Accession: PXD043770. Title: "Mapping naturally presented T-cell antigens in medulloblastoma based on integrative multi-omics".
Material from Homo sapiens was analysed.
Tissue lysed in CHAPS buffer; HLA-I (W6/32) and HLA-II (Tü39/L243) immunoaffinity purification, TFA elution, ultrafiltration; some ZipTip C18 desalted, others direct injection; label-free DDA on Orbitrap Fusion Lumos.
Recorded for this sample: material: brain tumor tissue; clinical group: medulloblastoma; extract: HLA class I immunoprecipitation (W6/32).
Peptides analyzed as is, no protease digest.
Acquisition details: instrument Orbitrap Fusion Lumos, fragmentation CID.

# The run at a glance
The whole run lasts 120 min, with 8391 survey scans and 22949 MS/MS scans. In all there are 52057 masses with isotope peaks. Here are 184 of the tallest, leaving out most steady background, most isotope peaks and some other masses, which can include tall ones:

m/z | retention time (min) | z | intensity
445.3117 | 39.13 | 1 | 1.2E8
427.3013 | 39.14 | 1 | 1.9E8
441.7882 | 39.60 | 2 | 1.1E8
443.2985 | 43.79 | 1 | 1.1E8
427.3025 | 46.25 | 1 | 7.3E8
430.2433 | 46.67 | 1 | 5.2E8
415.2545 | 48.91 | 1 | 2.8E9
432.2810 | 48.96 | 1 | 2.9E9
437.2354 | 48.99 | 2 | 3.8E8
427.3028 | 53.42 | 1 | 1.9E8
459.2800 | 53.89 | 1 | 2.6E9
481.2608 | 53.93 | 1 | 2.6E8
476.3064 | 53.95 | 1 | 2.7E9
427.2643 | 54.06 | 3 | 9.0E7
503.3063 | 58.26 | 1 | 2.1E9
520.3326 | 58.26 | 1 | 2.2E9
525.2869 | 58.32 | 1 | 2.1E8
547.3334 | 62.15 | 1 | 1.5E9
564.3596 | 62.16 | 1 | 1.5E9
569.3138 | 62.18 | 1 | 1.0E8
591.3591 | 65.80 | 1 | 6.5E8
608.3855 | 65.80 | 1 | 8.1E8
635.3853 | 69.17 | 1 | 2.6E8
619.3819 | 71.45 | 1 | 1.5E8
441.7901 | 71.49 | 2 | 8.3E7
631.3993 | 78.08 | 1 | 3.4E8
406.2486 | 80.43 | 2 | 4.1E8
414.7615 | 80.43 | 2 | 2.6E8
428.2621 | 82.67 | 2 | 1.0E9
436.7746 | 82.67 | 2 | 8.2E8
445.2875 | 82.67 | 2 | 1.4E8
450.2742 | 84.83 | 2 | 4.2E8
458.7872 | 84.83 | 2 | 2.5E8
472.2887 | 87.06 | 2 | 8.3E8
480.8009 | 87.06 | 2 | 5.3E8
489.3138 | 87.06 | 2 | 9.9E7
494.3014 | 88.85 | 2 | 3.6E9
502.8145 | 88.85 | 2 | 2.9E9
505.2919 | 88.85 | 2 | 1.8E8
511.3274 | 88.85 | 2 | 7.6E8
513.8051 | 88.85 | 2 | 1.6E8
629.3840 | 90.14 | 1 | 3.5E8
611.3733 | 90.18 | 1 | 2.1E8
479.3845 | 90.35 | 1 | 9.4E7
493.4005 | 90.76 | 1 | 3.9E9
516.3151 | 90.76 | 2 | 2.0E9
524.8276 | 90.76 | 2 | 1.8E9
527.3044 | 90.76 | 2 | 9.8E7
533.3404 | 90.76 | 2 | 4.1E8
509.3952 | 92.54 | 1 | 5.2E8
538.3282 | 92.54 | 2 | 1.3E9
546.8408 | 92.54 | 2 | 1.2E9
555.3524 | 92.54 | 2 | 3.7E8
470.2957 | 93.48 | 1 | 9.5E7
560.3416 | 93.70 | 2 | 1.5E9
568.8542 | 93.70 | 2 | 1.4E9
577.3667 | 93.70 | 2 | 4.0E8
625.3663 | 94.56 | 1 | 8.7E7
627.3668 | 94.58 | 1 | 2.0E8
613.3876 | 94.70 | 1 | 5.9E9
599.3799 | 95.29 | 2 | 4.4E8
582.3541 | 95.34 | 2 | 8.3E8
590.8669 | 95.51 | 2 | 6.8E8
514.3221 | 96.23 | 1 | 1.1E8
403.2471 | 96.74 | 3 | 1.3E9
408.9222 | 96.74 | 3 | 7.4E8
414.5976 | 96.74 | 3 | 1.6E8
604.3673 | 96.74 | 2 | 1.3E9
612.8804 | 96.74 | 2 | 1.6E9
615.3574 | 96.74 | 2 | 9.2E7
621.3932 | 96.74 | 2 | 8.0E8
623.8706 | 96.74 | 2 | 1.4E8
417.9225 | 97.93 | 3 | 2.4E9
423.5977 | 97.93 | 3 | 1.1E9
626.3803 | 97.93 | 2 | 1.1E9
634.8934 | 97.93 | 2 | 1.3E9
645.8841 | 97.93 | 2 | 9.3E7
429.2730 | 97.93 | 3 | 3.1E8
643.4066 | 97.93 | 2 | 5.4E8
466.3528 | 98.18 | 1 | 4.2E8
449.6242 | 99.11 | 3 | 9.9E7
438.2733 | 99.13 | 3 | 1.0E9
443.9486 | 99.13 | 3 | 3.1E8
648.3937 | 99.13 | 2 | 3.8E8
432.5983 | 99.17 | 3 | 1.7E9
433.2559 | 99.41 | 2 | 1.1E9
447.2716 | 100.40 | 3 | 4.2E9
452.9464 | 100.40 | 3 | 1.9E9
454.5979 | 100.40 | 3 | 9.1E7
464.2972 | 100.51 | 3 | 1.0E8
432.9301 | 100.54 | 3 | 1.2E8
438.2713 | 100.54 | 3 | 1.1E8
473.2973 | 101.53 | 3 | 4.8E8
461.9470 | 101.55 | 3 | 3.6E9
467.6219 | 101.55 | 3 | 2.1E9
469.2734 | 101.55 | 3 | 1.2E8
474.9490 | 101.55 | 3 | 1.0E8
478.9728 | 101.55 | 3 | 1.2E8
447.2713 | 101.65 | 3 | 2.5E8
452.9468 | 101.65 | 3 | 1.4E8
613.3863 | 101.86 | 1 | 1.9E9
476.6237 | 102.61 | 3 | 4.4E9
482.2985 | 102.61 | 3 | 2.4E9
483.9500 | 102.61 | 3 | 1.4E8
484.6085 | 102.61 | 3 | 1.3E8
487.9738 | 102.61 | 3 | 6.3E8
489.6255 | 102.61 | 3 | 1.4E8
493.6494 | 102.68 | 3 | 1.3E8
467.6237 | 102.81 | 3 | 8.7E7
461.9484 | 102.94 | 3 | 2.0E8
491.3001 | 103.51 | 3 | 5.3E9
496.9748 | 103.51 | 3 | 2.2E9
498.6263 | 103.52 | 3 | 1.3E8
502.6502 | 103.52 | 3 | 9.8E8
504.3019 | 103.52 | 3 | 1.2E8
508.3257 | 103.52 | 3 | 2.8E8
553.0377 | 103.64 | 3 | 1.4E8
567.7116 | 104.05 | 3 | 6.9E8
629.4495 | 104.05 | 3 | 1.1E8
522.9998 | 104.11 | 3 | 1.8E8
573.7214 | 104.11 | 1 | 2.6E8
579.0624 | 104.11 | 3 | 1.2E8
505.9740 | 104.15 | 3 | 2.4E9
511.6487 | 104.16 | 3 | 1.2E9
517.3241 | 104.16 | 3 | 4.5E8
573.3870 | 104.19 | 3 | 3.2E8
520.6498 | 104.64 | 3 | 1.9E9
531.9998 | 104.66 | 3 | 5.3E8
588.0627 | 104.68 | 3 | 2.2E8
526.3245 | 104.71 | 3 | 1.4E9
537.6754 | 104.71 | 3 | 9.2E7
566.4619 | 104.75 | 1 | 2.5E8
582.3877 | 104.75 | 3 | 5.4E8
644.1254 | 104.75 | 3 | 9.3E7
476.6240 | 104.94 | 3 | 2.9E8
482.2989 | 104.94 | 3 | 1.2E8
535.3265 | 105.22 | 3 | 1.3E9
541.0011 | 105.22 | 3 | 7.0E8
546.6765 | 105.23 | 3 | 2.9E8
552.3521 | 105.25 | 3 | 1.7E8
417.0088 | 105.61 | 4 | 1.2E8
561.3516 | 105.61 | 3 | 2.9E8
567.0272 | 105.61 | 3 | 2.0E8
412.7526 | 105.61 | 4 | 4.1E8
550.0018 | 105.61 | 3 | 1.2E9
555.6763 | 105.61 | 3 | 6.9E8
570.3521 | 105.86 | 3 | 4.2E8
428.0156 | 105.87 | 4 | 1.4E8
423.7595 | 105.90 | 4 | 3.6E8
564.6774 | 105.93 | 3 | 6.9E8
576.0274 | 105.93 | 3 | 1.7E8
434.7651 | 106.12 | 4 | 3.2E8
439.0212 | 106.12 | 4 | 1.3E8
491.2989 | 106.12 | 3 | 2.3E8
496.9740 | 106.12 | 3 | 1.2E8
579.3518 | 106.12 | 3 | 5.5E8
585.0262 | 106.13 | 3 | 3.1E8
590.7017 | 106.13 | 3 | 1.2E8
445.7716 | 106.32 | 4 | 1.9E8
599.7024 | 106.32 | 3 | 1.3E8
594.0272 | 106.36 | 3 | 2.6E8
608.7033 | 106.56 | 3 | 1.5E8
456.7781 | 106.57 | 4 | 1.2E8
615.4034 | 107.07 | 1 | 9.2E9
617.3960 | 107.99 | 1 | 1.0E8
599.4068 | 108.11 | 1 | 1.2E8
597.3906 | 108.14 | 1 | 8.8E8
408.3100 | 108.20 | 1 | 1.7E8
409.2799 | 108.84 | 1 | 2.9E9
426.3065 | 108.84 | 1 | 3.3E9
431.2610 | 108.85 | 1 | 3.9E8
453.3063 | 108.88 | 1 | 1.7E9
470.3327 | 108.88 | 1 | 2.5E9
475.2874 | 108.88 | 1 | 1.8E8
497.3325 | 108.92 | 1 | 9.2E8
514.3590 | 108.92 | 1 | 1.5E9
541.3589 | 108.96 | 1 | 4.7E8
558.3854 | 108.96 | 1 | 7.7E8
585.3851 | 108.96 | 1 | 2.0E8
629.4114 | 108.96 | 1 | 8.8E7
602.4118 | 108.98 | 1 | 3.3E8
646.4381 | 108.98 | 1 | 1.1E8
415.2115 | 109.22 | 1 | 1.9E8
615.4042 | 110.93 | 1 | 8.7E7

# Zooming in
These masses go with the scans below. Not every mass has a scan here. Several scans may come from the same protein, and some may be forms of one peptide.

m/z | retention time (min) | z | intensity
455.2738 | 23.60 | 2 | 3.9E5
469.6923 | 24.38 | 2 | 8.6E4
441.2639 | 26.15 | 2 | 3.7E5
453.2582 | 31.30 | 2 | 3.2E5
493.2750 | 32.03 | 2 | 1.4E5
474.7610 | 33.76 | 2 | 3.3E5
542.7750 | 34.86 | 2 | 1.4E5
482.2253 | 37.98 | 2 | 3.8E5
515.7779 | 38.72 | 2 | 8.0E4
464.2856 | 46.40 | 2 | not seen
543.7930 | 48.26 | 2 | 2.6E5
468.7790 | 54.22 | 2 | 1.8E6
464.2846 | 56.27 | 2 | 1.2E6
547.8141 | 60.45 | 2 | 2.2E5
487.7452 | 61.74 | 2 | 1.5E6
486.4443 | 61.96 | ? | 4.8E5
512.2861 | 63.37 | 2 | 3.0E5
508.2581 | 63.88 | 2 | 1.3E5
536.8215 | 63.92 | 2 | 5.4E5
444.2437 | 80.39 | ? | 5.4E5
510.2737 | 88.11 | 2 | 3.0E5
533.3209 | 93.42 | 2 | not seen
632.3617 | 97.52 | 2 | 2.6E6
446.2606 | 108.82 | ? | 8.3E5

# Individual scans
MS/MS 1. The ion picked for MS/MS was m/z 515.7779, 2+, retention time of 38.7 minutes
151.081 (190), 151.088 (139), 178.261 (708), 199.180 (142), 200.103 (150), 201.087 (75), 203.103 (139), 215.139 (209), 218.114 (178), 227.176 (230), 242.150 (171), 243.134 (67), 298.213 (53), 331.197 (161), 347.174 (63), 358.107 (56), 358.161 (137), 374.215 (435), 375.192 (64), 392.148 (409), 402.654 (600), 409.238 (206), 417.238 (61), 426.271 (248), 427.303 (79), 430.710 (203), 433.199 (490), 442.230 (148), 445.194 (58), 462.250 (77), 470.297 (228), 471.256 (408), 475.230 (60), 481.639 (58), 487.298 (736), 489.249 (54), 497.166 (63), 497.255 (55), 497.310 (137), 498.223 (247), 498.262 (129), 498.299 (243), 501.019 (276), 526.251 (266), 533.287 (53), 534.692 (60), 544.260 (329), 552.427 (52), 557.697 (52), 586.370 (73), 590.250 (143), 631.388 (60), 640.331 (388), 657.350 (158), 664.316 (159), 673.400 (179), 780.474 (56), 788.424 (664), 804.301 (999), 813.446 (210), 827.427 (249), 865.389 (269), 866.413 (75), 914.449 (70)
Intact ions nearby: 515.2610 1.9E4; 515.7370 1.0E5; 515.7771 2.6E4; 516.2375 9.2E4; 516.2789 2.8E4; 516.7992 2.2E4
Peptide: LEDSVIRQA
Match confidence: 99%
Also possible: n/a
Identified fragments: 218.114 -> y2 +QA; 374.215 -> y3 +R; 487.298 -> y4 +I; 586.370 -> y5 +V; 673.400 -> y6 +S; 788.424 -> y7 +D; 243.134 -> b2 +LE; 358.161 -> b3 +D; 445.194 -> b4 +S; 544.260 -> b5 +V; 657.350 -> b6 +I; 813.446 -> b7 +R; 471.256 -> b8++ +Q; 200.103 -> y2-H2O; 201.087 -> y2-NH3; 526.251 -> b5-H2O; 462.250 -> b8-H2O++; 215.139 -> a2

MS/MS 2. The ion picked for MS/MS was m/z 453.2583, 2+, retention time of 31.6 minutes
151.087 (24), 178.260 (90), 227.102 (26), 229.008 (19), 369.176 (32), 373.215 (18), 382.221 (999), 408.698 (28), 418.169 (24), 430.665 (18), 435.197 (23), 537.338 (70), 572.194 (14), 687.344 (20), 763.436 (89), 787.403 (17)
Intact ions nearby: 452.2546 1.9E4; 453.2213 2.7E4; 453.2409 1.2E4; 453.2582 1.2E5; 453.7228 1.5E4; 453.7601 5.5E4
Peptide: AAPEPPPKV
Match confidence: 85%
Also possible: something unlisted, 15%
Identified fragments: 537.338 -> y5; 763.436 -> y7 +PE; 382.221 -> y7++; 369.176 -> b4; 373.215 -> y7-H2O++; 227.102 -> int. PE

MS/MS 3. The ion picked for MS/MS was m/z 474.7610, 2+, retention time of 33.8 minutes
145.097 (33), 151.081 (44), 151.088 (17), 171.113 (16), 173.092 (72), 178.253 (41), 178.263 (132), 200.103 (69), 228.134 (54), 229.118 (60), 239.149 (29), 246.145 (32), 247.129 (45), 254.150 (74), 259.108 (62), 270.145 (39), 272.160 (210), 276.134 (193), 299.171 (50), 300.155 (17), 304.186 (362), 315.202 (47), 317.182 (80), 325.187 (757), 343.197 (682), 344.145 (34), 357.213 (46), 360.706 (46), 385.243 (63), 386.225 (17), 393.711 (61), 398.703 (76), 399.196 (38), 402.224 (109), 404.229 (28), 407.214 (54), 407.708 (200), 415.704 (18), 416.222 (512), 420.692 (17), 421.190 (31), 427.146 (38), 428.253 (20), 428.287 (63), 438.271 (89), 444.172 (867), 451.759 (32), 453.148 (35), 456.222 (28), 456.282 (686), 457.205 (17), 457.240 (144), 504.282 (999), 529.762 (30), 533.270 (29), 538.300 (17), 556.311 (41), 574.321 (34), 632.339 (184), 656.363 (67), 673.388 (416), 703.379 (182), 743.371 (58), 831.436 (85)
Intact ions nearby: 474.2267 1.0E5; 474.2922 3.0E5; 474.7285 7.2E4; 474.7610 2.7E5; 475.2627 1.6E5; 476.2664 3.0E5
Peptide: FQKEVAQV
Match confidence: 99%
Also possible: n/a
Identified fragments: 246.145 -> y2 +QV; 317.182 -> y3 +A; 673.388 -> y6 +KEV; 276.134 -> b2 +FQ; 404.229 -> b3 +K; 533.270 -> b4 +E; 632.339 -> b5 +V; 703.379 -> b6 +A; 831.436 -> b7 +Q; 416.222 -> b7++; 228.134 -> y2-H2O; 229.118 -> y2-NH3; 299.171 -> y3-H2O; 300.155 -> y3-NH3; 656.363 -> y6-NH3; 259.108 -> b2-NH3; 407.214 -> b7-H2O++; 407.708 -> b7-NH3++; 357.213 -> int. KEV; 428.253 -> int. KEVA

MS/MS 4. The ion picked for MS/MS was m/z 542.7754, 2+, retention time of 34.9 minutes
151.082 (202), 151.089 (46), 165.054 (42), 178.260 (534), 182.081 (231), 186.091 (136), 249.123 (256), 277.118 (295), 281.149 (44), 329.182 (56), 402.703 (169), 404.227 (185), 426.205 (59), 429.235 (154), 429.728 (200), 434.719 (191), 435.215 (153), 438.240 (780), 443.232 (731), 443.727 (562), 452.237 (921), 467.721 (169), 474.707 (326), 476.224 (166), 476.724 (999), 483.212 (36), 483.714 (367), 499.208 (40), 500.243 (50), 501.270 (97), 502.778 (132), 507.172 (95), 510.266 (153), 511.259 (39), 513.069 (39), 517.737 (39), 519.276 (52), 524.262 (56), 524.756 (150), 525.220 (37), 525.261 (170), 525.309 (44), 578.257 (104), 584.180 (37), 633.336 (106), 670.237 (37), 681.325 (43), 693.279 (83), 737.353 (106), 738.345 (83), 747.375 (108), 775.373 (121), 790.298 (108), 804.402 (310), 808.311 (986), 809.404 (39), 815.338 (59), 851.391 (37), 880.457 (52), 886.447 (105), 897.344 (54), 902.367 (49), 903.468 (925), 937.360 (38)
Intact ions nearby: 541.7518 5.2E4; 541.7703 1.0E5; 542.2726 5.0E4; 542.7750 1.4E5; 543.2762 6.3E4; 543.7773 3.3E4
Peptide: FGAKTQNGVY
Match confidence: 99%
Also possible: n/a
Identified fragments: 182.081 -> y1 +Y; 281.149 -> y2 +V; 681.325 -> y6; 809.404 -> y7 +K; 880.457 -> y8 +A; 404.227 -> b4; 633.336 -> b6 +TQ; 747.375 -> b7 +N; 804.402 -> b8 +G; 402.703 -> b8++; 903.468 -> b9 +V; 452.237 -> b9++; 886.447 -> b9-NH3; 443.232 -> b9-H2O++; 443.727 -> b9-NH3++

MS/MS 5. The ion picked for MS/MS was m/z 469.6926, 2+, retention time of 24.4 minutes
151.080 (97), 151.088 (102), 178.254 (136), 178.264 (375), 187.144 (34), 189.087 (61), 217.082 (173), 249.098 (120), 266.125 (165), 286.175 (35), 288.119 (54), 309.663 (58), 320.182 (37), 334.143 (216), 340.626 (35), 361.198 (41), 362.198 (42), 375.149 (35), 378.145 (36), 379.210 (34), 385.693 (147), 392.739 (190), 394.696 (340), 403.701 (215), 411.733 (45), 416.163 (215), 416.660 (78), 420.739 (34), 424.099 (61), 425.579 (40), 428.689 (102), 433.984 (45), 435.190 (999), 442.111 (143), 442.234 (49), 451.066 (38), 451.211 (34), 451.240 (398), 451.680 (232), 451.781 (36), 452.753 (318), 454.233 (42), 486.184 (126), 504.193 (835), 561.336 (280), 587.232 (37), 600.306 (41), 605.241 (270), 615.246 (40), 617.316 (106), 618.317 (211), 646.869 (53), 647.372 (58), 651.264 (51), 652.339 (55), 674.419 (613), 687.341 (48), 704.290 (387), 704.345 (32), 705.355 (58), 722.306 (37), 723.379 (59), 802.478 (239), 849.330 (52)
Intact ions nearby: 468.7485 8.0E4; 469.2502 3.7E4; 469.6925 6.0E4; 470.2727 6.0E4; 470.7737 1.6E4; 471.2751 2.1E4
Peptide: SEASETPM[+15.9949]A
Match confidence: 99%
Also possible: n/a
Identified fragments: 334.143 -> y3 +PM[+15.9949]A; 435.190 -> y4 +T; 651.264 -> y6 +SE; 722.306 -> y7 +A; 217.082 -> b2 +SE; 288.119 -> b3 +A; 375.149 -> b4 +S; 504.193 -> b5 +E; 605.241 -> b6 +T; 849.330 -> b8 +PM[+15.9949]; 704.290 -> y7-H2O; 486.184 -> b5-H2O; 587.232 -> b6-H2O; 189.087 -> a2

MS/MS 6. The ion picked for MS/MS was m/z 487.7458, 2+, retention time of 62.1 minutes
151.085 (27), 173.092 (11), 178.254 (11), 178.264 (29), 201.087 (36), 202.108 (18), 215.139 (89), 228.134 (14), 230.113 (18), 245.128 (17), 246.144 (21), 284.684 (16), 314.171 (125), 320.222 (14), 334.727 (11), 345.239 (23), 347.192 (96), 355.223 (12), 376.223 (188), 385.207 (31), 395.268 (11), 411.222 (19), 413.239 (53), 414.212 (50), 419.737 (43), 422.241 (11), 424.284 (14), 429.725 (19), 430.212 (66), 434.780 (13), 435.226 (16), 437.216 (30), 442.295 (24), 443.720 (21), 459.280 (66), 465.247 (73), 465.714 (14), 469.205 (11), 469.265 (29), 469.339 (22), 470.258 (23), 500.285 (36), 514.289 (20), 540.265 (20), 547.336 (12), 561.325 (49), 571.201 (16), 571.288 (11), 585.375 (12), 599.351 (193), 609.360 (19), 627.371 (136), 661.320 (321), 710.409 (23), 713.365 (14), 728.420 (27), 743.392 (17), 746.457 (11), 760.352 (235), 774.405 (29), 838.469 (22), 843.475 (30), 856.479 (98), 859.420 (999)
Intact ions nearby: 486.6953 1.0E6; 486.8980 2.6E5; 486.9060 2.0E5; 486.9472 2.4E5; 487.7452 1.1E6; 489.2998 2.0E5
Peptide: AEIPEGYVP
Match confidence: 99%
Also possible: n/a
Identified fragments: 215.139 -> y2 +VP; 435.226 -> y4 +GY; 661.320 -> y6 +PE; 774.405 -> y7 +I; 201.087 -> b2 +AE; 314.171 -> b3 +I; 411.222 -> b4 +P; 540.265 -> b5 +E; 760.352 -> b7 +GY; 859.420 -> b8 +V; 173.092 -> a2

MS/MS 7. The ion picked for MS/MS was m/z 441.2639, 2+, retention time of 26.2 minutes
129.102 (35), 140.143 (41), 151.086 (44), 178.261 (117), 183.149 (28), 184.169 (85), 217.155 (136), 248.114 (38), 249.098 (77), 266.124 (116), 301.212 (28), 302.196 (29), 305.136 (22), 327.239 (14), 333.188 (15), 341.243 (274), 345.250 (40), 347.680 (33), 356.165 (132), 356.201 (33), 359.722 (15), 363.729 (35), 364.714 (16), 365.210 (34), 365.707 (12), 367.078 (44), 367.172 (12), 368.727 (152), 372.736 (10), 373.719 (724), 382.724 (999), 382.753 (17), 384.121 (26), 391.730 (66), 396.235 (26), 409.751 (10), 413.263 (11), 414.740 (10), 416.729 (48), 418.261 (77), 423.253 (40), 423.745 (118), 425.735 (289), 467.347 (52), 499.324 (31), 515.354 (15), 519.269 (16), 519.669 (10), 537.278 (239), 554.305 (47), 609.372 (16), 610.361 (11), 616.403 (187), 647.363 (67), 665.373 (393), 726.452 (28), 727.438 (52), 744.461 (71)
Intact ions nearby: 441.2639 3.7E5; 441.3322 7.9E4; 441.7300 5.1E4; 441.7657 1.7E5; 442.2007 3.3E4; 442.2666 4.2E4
Peptide: HQTGLKVV
Match confidence: 99%
Also possible: n/a
Identified fragments: 217.155 -> y2 +VV; 345.250 -> y3 +K; 515.354 -> y5 +GL; 616.403 -> y6 +T; 744.461 -> y7 +Q; 372.736 -> y7++; 266.124 -> b2 +HQ; 367.172 -> b3 +T; 537.278 -> b5 +GL; 665.373 -> b6 +K; 333.188 -> b6++; 382.724 -> b7++ +V; 327.239 -> y3-H2O; 726.452 -> y7-H2O; 727.438 -> y7-NH3; 363.729 -> y7-H2O++; 248.114 -> b2-H2O; 249.098 -> b2-NH3; 519.269 -> b5-H2O; 647.363 -> b6-H2O; 373.719 -> b7-H2O++

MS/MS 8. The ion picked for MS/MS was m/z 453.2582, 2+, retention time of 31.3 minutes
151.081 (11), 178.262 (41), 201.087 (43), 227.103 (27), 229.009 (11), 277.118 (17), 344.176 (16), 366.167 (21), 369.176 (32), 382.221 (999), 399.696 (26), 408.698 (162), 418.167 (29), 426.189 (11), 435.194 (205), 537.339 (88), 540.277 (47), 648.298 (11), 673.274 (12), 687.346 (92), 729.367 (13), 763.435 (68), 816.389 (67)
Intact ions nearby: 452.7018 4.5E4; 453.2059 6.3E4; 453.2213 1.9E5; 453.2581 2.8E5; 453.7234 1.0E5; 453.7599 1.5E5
Same precursor as scan 2 and at about the same time. Shared peaks include that scan's b4, y5, y7 and y7++.
Peptide: AAPEPPPKV
Match confidence: 90%
Also possible: n/a
Identified fragments: 537.339 -> y5; 763.435 -> y7 +PE; 382.221 -> y7++; 369.176 -> b4; 227.103 -> int. PE
Likely co-fragmented peptide: KEGGPAFEA/2 at m/z 453.22, with 366.167 -> y3; 540.277 -> b6; 648.298 -> y7; 687.346 -> b7; 816.389 -> b8

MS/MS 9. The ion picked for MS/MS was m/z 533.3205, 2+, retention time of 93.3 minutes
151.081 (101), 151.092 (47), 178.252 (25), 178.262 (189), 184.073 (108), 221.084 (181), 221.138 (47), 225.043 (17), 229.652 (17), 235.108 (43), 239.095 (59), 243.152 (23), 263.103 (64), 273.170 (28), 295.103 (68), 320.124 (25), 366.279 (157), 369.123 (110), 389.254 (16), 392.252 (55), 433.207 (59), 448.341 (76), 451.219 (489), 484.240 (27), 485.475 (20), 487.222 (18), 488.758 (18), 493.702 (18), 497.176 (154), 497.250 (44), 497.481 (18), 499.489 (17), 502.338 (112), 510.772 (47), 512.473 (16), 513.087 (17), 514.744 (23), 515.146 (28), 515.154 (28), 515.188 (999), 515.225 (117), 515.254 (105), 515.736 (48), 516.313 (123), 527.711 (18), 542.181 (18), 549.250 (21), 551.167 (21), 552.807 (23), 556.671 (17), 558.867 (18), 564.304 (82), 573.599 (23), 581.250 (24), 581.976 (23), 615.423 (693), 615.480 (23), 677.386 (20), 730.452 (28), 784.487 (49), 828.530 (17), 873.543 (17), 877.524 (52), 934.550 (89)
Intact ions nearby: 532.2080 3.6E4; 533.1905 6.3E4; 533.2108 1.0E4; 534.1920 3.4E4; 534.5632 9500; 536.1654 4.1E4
Peptide: KLFLIDFGL
Match confidence: 99%
Also possible: n/a
Identified fragments: 451.219 -> y4; 564.304 -> y5 +I; 677.386 -> y6 +L; 389.254 -> b3 +KLF; 502.338 -> b4 +L; 615.423 -> b5 +I; 730.452 -> b6 +D; 877.524 -> b7 +F; 934.550 -> b8 +G; 433.207 -> y4-H2O; 320.124 -> int. DFG

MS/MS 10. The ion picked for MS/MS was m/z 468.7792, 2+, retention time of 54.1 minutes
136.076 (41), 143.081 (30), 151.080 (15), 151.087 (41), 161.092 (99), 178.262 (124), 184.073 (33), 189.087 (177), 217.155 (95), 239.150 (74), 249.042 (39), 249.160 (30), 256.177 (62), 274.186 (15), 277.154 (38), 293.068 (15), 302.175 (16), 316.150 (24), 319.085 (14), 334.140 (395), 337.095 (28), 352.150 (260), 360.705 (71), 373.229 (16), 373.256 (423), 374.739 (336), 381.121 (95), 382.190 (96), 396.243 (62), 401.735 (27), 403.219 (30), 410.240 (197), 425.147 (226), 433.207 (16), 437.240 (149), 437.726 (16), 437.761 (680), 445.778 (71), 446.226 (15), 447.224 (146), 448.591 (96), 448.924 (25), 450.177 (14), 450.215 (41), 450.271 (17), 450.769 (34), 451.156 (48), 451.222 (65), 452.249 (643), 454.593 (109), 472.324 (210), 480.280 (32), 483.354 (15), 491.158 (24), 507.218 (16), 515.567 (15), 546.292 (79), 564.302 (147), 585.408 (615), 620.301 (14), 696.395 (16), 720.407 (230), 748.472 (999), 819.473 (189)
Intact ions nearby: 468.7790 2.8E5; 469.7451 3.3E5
Peptide: TSYLVRVV
Match confidence: 99%
Also possible: n/a
Identified fragments: 217.155 -> y2 +VV; 373.256 -> y3 +R; 472.324 -> y4 +V; 585.408 -> y5 +L; 748.472 -> y6 +Y; 374.739 -> y6++; 189.087 -> b2 +TS; 352.150 -> b3 +Y; 564.302 -> b5 +LV; 720.407 -> b6 +R; 360.705 -> b6++; 819.473 -> b7 +V; 410.240 -> b7++; 334.140 -> b3-H2O; 447.224 -> b4-H2O; 546.292 -> b5-H2O; 161.092 -> a2; 249.160 -> int. YL-CO; 256.177 -> int. VR; 277.154 -> int. YL; 136.076 -> Imm-Y

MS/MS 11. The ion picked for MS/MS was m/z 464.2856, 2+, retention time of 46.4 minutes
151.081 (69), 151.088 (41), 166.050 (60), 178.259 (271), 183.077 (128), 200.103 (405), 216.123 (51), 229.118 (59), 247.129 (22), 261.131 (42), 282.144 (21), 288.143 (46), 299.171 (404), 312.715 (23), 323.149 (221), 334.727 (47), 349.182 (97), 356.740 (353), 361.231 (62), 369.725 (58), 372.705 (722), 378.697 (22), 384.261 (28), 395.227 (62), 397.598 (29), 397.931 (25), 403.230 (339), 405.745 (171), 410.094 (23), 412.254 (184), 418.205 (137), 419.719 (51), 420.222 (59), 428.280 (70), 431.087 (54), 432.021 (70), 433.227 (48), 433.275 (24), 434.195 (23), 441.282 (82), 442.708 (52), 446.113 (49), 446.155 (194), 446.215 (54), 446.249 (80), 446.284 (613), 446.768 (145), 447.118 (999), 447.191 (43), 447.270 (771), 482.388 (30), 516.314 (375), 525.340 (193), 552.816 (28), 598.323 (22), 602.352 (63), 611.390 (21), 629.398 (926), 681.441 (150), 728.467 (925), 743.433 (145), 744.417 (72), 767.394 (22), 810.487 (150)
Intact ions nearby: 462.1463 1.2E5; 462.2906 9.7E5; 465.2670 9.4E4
Peptide: AQVLIREV
Match confidence: 99%
Also possible: n/a
Identified fragments: 247.129 -> y2 +EV; 403.230 -> y3 +R; 516.314 -> y4 +I; 629.398 -> y5 +L; 728.467 -> y6 +V; 200.103 -> b2 +AQ; 299.171 -> b3 +V; 412.254 -> b4 +L; 525.340 -> b5 +I; 681.441 -> b6 +R; 810.487 -> b7 +E; 405.745 -> b7++; 229.118 -> y2-H2O; 611.390 -> y5-H2O; 183.077 -> b2-NH3; 282.144 -> b3-NH3; 395.227 -> b4-NH3; 384.261 -> a4

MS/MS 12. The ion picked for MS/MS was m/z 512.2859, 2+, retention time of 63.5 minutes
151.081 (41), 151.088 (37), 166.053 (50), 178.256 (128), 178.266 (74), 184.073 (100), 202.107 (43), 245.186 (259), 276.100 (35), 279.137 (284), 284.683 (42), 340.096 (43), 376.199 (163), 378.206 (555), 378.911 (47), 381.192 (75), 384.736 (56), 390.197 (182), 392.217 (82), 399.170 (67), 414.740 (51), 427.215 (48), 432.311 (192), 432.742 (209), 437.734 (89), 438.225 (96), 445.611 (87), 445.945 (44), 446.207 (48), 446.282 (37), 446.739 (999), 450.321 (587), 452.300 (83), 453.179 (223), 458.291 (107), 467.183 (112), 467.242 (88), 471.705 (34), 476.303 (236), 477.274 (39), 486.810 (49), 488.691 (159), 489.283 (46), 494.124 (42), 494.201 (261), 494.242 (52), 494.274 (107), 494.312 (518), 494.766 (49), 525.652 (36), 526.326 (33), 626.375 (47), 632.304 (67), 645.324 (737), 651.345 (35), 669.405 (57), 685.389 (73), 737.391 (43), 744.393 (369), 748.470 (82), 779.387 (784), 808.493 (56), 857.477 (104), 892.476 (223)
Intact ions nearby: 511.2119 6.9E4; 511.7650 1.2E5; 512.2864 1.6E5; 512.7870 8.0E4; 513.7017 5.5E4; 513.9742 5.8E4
Peptide: M[+15.9949]QFRSILI
Match confidence: 80%
Also possible: something unlisted, 20%
Identified fragments: 245.186 -> y2 +LI; 748.470 -> y6; 276.100 -> b2 +M[+15.9949]Q; 779.387 -> b6; 390.197 -> b6++; 892.476 -> b7 +L; 446.739 -> b7++; 381.192 -> b6-H2O++; 437.734 -> b7-H2O++; 438.225 -> b7-NH3++
Likely co-fragmented peptide: VADPYVVIM[+15.9949]/2 at m/z 511.76, with 166.053 -> y1; 279.137 -> y2; 378.206 -> y3; 477.274 -> y4; 645.324 -> b6; 737.391 -> y6; 744.393 -> b7; 857.477 -> b8

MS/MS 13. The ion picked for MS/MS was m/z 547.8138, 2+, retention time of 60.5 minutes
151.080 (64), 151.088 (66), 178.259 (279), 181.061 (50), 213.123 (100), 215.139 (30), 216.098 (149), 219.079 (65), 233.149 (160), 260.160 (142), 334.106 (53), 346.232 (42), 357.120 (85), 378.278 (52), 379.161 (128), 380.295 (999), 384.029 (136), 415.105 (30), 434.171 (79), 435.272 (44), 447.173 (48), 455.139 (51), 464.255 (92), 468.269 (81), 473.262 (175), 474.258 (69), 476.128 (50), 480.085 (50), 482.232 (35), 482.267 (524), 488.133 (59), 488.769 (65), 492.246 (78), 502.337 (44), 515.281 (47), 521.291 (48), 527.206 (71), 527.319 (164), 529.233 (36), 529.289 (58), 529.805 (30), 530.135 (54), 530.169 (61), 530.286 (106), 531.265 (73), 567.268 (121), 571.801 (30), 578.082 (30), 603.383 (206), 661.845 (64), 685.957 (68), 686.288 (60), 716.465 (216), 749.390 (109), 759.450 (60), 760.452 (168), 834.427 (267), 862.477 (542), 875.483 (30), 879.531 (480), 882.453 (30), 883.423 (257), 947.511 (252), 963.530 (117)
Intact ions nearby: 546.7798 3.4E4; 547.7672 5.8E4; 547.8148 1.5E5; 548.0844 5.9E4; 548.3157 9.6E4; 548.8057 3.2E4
Peptide: SQYLTRITI
Match confidence: 99%
Also possible: n/a
Identified fragments: 233.149 -> y2 +TI; 346.232 -> y3 +I; 502.337 -> y4 +R; 603.383 -> y5 +T; 716.465 -> y6 +L; 879.531 -> y7 +Y; 216.098 -> b2 +SQ; 379.161 -> b3 +Y; 492.246 -> b4 +L; 749.390 -> b6 +TR; 862.477 -> b7 +I; 963.530 -> b8 +T; 482.267 -> b8++; 215.139 -> y2-H2O; 473.262 -> b8-H2O++

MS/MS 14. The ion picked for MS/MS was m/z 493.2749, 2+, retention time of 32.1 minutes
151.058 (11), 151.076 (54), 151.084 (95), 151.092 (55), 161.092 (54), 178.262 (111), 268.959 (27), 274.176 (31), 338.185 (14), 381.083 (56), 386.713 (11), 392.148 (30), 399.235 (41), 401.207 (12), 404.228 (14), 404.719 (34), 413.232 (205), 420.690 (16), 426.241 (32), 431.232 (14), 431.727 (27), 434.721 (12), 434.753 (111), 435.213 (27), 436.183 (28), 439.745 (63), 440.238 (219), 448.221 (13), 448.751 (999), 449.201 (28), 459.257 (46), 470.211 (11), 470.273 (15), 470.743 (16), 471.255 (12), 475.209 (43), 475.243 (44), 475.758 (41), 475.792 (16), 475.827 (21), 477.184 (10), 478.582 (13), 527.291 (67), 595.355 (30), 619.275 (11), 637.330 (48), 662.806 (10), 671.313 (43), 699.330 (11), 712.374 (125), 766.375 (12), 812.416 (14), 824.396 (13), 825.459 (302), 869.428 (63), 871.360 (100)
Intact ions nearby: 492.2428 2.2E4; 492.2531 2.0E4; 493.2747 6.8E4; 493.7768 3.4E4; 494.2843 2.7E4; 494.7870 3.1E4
Peptide: RELQGQIAA
Match confidence: 95%
Also possible: n/a
Identified fragments: 161.092 -> y2 +AA; 274.176 -> y3 +I; 459.257 -> y5 +GQ; 399.235 -> b3 +REL; 527.291 -> b4 +Q; 712.374 -> b6 +GQ; 825.459 -> b7 +I; 413.232 -> b7++; 448.751 -> b8++ +A; 812.416 -> y8-NH3; 404.228 -> b7-H2O++; 404.719 -> b7-NH3++; 439.745 -> b8-H2O++; 440.238 -> b8-NH3++

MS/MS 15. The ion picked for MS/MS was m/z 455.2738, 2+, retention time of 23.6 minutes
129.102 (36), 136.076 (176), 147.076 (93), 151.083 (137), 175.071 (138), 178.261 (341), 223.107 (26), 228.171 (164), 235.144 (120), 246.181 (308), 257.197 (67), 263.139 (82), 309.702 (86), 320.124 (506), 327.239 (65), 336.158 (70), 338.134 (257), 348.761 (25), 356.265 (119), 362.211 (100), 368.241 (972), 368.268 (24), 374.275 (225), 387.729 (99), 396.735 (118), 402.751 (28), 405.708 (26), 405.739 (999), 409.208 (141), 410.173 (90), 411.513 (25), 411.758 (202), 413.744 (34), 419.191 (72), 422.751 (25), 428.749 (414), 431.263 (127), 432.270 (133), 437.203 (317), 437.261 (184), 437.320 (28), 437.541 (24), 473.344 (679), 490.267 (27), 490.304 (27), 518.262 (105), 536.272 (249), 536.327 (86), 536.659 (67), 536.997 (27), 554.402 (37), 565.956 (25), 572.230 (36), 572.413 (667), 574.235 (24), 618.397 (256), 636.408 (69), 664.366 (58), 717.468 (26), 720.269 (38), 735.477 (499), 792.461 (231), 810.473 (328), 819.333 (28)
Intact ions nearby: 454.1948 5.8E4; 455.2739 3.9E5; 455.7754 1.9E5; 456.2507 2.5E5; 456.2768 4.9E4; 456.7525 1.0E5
Peptide: SSYVVKKV
Match confidence: 99%
Also possible: n/a
Identified fragments: 246.181 -> y2 +KV; 374.275 -> y3 +K; 473.344 -> y4 +V; 572.413 -> y5 +V; 735.477 -> y6 +Y; 368.241 -> y6++; 411.758 -> y7++ +S; 175.071 -> b2 +SS; 338.134 -> b3 +Y; 437.203 -> b4 +V; 536.272 -> b5 +V; 664.366 -> b6 +K; 792.461 -> b7 +K; 396.735 -> b7++; 228.171 -> y2-H2O; 356.265 -> y3-H2O; 402.751 -> y7-H2O++; 320.124 -> b3-H2O; 419.191 -> b4-H2O; 518.262 -> b5-H2O; 387.729 -> b7-H2O++; 147.076 -> a2; 409.208 -> a4; 235.144 -> int. YV-CO; 257.197 -> int. KK; 263.139 -> int. YV; 327.239 -> int. VVK; 490.304 -> int. YVVK; 136.076 -> Imm-Y

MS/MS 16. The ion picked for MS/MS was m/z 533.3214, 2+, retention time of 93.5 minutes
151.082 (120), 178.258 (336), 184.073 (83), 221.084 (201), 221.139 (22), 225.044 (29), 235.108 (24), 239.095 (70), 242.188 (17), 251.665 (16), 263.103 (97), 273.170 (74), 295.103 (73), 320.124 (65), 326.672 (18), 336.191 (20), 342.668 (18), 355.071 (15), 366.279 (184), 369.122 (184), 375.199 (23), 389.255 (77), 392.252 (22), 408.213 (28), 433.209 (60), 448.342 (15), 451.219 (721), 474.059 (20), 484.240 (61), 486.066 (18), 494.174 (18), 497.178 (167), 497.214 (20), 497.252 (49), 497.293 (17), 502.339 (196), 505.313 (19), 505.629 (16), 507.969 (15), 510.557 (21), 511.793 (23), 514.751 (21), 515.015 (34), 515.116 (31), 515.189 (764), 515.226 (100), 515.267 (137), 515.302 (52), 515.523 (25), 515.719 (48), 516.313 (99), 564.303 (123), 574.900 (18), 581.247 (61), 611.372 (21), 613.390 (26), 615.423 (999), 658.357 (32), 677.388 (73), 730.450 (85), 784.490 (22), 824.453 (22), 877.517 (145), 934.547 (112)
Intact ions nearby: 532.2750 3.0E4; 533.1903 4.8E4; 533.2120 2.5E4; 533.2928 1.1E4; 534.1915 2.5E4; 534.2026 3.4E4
Same precursor as scan 9 and at about the same time. Shared peaks include that scan's b4, b5, b6, b7, b8, y4, y5 and y6.
Peptide: KLFLIDFGL
Match confidence: 99%
Also possible: n/a
Identified fragments: 336.191 -> y3 +FGL; 451.219 -> y4 +D; 564.303 -> y5 +I; 677.388 -> y6 +L; 824.453 -> y7 +F; 242.188 -> b2 +KL; 389.255 -> b3 +F; 502.339 -> b4 +L; 615.423 -> b5 +I; 730.450 -> b6 +D; 877.517 -> b7 +F; 934.547 -> b8 +G; 433.209 -> y4-H2O; 235.108 -> int. DF-CO; 263.103 -> int. DF; 320.124 -> int. DFG

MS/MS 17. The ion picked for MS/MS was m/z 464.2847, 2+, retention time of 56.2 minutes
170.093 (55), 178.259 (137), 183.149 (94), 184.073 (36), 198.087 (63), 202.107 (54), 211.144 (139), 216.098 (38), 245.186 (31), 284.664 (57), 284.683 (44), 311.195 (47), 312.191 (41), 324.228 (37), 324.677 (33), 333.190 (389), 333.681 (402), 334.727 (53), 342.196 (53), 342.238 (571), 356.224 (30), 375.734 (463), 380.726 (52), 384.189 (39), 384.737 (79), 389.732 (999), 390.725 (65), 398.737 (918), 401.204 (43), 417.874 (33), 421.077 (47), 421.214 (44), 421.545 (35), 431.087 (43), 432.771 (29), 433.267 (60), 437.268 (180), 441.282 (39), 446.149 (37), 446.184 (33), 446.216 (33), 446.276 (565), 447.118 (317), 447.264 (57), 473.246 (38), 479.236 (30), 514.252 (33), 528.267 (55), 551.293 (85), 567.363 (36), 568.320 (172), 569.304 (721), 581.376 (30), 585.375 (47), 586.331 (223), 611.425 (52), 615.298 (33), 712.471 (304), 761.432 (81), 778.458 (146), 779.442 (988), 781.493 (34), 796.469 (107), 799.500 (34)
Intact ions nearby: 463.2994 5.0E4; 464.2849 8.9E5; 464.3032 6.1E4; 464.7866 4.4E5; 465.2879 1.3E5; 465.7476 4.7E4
Peptide: QSTRLPLI
Match confidence: 99%
Also possible: n/a
Identified fragments: 245.186 -> y2 +LI; 342.238 -> y3 +P; 611.425 -> y5 +RL; 712.471 -> y6 +T; 799.500 -> y7 +S; 216.098 -> b2 +QS; 473.246 -> b4 +TR; 586.331 -> b5 +L; 342.196 -> b6++ +P; 796.469 -> b7 +L; 398.737 -> b7++; 324.228 -> y3-H2O; 781.493 -> y7-H2O; 198.087 -> b2-H2O; 568.320 -> b5-H2O; 569.304 -> b5-NH3; 284.664 -> b5-H2O++; 333.190 -> b6-H2O++; 333.681 -> b6-NH3++; 778.458 -> b7-H2O; 779.442 -> b7-NH3; 389.732 -> b7-H2O++; 183.149 -> int. LP-CO; 211.144 -> int. LP

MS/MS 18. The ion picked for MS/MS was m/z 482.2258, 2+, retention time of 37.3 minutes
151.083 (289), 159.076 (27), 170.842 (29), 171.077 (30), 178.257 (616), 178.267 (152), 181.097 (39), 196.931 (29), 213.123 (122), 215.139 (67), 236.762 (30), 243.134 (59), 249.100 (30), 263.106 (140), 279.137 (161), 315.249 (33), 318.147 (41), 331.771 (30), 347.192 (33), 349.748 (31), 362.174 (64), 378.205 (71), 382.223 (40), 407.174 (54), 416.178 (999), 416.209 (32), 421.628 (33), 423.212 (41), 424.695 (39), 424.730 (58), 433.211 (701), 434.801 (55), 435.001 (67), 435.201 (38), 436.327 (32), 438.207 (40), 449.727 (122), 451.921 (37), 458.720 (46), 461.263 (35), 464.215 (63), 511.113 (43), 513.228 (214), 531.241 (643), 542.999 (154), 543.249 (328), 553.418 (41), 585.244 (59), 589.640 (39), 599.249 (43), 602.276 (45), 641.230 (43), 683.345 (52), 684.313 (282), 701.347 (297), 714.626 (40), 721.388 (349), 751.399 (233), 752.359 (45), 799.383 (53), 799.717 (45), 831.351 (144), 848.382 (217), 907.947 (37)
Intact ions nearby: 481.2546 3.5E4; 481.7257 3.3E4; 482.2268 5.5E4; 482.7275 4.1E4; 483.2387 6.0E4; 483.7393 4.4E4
Peptide: SEQSVAVM[+15.9949]P
Match confidence: 99%
Also possible: n/a
Identified fragments: 263.106 -> y2 +M[+15.9949]P; 362.174 -> y3 +V; 433.211 -> y4 +A; 531.241 -> b5; 602.276 -> b6 +A; 701.347 -> b7 +V; 848.382 -> b8 +M[+15.9949]; 513.228 -> b5-H2O; 684.313 -> b7-NH3; 831.351 -> b8-NH3; 318.147 -> int. AVM[+15.9949]

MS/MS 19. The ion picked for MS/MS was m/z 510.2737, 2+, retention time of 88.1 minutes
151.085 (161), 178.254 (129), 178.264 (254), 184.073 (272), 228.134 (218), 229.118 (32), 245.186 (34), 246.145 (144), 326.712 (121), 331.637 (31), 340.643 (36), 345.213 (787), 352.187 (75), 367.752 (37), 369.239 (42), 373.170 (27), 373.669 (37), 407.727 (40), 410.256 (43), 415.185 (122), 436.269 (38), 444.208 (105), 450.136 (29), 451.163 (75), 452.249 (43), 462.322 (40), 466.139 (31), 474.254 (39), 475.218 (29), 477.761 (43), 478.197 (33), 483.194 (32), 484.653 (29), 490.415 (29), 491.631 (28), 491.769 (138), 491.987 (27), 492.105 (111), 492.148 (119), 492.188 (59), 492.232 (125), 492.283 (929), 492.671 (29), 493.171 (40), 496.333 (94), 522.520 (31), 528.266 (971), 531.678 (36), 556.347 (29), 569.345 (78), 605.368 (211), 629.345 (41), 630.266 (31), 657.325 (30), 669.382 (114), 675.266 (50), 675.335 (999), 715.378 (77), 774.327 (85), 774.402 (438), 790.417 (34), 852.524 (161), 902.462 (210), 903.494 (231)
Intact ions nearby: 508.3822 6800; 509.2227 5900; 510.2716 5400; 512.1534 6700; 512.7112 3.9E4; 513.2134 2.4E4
Peptide: GLDELFVQV
Match confidence: 75%
Also possible: DEAVLFVQV, 10%
Identified fragments for the first candidate: 246.145 -> y2 +QV; 345.213 -> y3 +V; 492.283 -> y4 +F; 605.368 -> y5 +L; 415.185 -> b4; 528.266 -> b5 +L; 675.335 -> b6 +F; 774.402 -> b7 +V; 902.462 -> b8 +Q; 228.134 -> y2-H2O; 229.118 -> y2-NH3; 657.325 -> b6-H2O

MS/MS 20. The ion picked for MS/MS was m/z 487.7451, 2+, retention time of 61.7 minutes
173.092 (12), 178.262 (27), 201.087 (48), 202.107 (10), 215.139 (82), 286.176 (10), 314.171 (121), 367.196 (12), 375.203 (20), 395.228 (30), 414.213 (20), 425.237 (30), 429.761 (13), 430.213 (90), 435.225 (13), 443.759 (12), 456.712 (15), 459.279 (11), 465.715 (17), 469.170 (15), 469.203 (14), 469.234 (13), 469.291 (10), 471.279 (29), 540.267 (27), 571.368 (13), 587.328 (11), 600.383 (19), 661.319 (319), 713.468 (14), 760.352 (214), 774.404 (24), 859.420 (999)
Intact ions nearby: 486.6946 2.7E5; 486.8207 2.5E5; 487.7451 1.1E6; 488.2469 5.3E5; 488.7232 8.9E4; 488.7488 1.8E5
Same precursor as scan 6 and at about the same time. Recurring here: that scan's b3, b5, b7, b8, y2, y4, y6 and y7.
Peptide: AEIPEGYVP
Match confidence: 99%
Also possible: n/a
Identified fragments: 215.139 -> y2 +VP; 435.225 -> y4 +GY; 661.319 -> y6 +PE; 774.404 -> y7 +I; 201.087 -> b2 +AE; 314.171 -> b3 +I; 540.267 -> b5 +PE; 760.352 -> b7 +GY; 859.420 -> b8 +V; 173.092 -> a2; 286.176 -> a3

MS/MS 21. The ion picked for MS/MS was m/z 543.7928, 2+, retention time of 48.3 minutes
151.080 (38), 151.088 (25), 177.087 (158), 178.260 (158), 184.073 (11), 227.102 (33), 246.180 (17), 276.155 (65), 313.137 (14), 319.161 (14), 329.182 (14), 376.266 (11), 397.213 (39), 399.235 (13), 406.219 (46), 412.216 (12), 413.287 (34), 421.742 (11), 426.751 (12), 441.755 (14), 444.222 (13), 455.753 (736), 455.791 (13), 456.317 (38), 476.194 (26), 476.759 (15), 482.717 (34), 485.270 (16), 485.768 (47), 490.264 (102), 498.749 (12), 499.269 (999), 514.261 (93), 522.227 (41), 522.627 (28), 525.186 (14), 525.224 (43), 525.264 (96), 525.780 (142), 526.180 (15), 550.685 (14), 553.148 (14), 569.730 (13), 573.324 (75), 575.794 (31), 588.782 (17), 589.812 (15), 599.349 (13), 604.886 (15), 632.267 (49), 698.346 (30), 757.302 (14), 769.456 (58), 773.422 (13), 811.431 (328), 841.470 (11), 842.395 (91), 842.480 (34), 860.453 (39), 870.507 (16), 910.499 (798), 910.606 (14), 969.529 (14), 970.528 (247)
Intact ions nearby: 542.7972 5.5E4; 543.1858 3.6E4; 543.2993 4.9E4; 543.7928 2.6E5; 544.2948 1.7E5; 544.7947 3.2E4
Peptide: RELDPSLVSA
Match confidence: 99%
Also possible: n/a
Identified fragments: 177.087 -> y2 +SA; 276.155 -> y3 +V; 573.324 -> y6 +PSL; 399.235 -> b3 +REL; 514.261 -> b4 +D; 698.346 -> b6 +PS; 811.431 -> b7 +L; 406.219 -> b7++; 910.499 -> b8 +V; 455.753 -> b8++; 499.269 -> b9++ +S; 397.213 -> b7-H2O++; 490.264 -> b9-H2O++

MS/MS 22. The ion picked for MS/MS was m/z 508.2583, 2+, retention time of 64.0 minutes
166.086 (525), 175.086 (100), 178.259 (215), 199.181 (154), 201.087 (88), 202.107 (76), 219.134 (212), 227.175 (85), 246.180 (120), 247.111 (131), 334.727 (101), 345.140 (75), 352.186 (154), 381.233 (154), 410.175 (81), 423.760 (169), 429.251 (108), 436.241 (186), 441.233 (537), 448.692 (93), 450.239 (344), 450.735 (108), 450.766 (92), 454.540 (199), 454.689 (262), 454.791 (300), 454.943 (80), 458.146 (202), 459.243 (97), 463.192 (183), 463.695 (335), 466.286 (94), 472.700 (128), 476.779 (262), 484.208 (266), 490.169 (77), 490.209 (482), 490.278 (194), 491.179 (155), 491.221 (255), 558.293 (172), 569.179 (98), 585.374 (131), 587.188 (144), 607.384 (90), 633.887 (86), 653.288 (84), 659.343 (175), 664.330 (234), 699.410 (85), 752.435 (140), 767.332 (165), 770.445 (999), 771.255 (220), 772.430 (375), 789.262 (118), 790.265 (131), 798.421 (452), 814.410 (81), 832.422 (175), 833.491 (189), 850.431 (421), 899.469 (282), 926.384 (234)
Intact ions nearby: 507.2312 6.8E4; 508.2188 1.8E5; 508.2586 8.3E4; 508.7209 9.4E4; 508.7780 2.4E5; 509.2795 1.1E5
Peptide: TIYQSASVF
Match confidence: 85%
Also possible: something unlisted, 15%
Identified fragments: 166.086 -> y1 +F; 352.186 -> y3 +SV; 664.330 -> b6; 850.431 -> b8 +SV; 832.422 -> b8-H2O
Likely co-fragmented peptide: VM[+15.9949]YKFLTV/2 at m/z 508.78, with 219.134 -> y2; 247.111 -> b2; 410.175 -> b3; 607.384 -> y5; 770.445 -> y6; 798.421 -> b6; 899.469 -> b7

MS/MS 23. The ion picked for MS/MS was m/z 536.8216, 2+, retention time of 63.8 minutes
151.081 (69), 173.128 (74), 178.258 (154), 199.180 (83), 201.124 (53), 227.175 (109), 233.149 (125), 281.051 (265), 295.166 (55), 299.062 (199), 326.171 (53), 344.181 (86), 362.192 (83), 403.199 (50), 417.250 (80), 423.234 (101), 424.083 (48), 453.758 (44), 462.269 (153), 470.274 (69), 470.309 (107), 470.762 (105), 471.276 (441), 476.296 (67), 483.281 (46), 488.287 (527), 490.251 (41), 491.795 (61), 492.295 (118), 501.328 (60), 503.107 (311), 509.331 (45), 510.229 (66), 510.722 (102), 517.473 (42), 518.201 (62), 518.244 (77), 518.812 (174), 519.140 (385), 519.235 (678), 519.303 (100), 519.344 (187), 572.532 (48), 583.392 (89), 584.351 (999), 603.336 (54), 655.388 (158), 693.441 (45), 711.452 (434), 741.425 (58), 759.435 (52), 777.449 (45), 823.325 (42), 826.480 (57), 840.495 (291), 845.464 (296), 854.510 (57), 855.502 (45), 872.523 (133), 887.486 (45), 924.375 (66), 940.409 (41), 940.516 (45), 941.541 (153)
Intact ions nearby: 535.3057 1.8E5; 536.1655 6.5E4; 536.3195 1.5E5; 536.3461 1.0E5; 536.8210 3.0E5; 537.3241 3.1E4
Peptide: SLLRLQETL
Match confidence: 99%
Also possible: n/a
Identified fragments: 233.149 -> y2 +TL; 362.192 -> y3 +E; 490.251 -> y4 +Q; 603.336 -> y5 +L; 759.435 -> y6 +R; 872.523 -> y7 +L; 201.124 -> b2 +SL; 470.309 -> b4 +LR; 583.392 -> b5 +L; 711.452 -> b6 +Q; 840.495 -> b7 +E; 941.541 -> b8 +T; 471.276 -> b8++; 344.181 -> y3-H2O; 741.425 -> y6-H2O; 854.510 -> y7-H2O; 855.502 -> y7-NH3; 693.441 -> b6-H2O; 462.269 -> b8-H2O++; 173.128 -> a2

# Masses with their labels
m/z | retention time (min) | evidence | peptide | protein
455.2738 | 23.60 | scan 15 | SSYVVKKV | HERC2
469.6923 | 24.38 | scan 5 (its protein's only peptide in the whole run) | SEASETPM[+15.9949]A | MAGEH1 (rests on one peptide)
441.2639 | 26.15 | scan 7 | HQTGLKVV | UPF1
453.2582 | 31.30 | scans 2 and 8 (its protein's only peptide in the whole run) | AAPEPPPKV | EXOC3L2 (rests on one peptide)
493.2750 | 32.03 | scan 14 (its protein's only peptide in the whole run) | RELQGQIAA | YOD1 (rests on one peptide)
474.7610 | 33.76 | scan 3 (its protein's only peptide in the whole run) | FQKEVAQV | NIFK (rests on one peptide)
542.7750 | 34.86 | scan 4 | FGAKTQNGVY | DDX5
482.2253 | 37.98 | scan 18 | SEQSVAVM[+15.9949]P | SON
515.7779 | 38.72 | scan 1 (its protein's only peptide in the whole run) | LEDSVIRQA | PIGG (rests on one peptide)
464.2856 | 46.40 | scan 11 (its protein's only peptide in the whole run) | AQVLIREV | PHIP (rests on one peptide)
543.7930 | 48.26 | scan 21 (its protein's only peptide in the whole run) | RELDPSLVSA | RIF1 (rests on one peptide)
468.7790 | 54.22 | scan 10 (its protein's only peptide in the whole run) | TSYLVRVV | LCN2 (rests on one peptide)
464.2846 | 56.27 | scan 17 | QSTRLPLI | PRKDC
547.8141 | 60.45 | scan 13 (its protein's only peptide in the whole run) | SQYLTRITI | ANAPC1 (rests on one peptide)
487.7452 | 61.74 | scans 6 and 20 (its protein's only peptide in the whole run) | AEIPEGYVP | NDUFB5 (rests on one peptide)
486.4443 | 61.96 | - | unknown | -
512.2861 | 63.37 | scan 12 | M[+15.9949]QFRSILI (uncertain) | UPF1, if the peptide is right
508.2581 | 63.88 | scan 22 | TIYQSASVF | SEC14L1
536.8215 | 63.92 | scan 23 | SLLRLQETL | PRKDC
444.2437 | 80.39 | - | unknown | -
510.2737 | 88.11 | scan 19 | GLDELFVQV (uncertain) | GPN1, if the peptide is right
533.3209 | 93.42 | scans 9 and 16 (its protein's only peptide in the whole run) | KLFLIDFGL | CSNK1A1L (or a close relative) (rests on one peptide)
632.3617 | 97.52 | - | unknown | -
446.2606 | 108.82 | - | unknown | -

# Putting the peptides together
- Scans 17 and 23: 2 peptides of DNA-dependent protein kinase catalytic subunit (PRKDC, P78527). These scans cover residues 11-19 and 656-663 of its 4128 residues.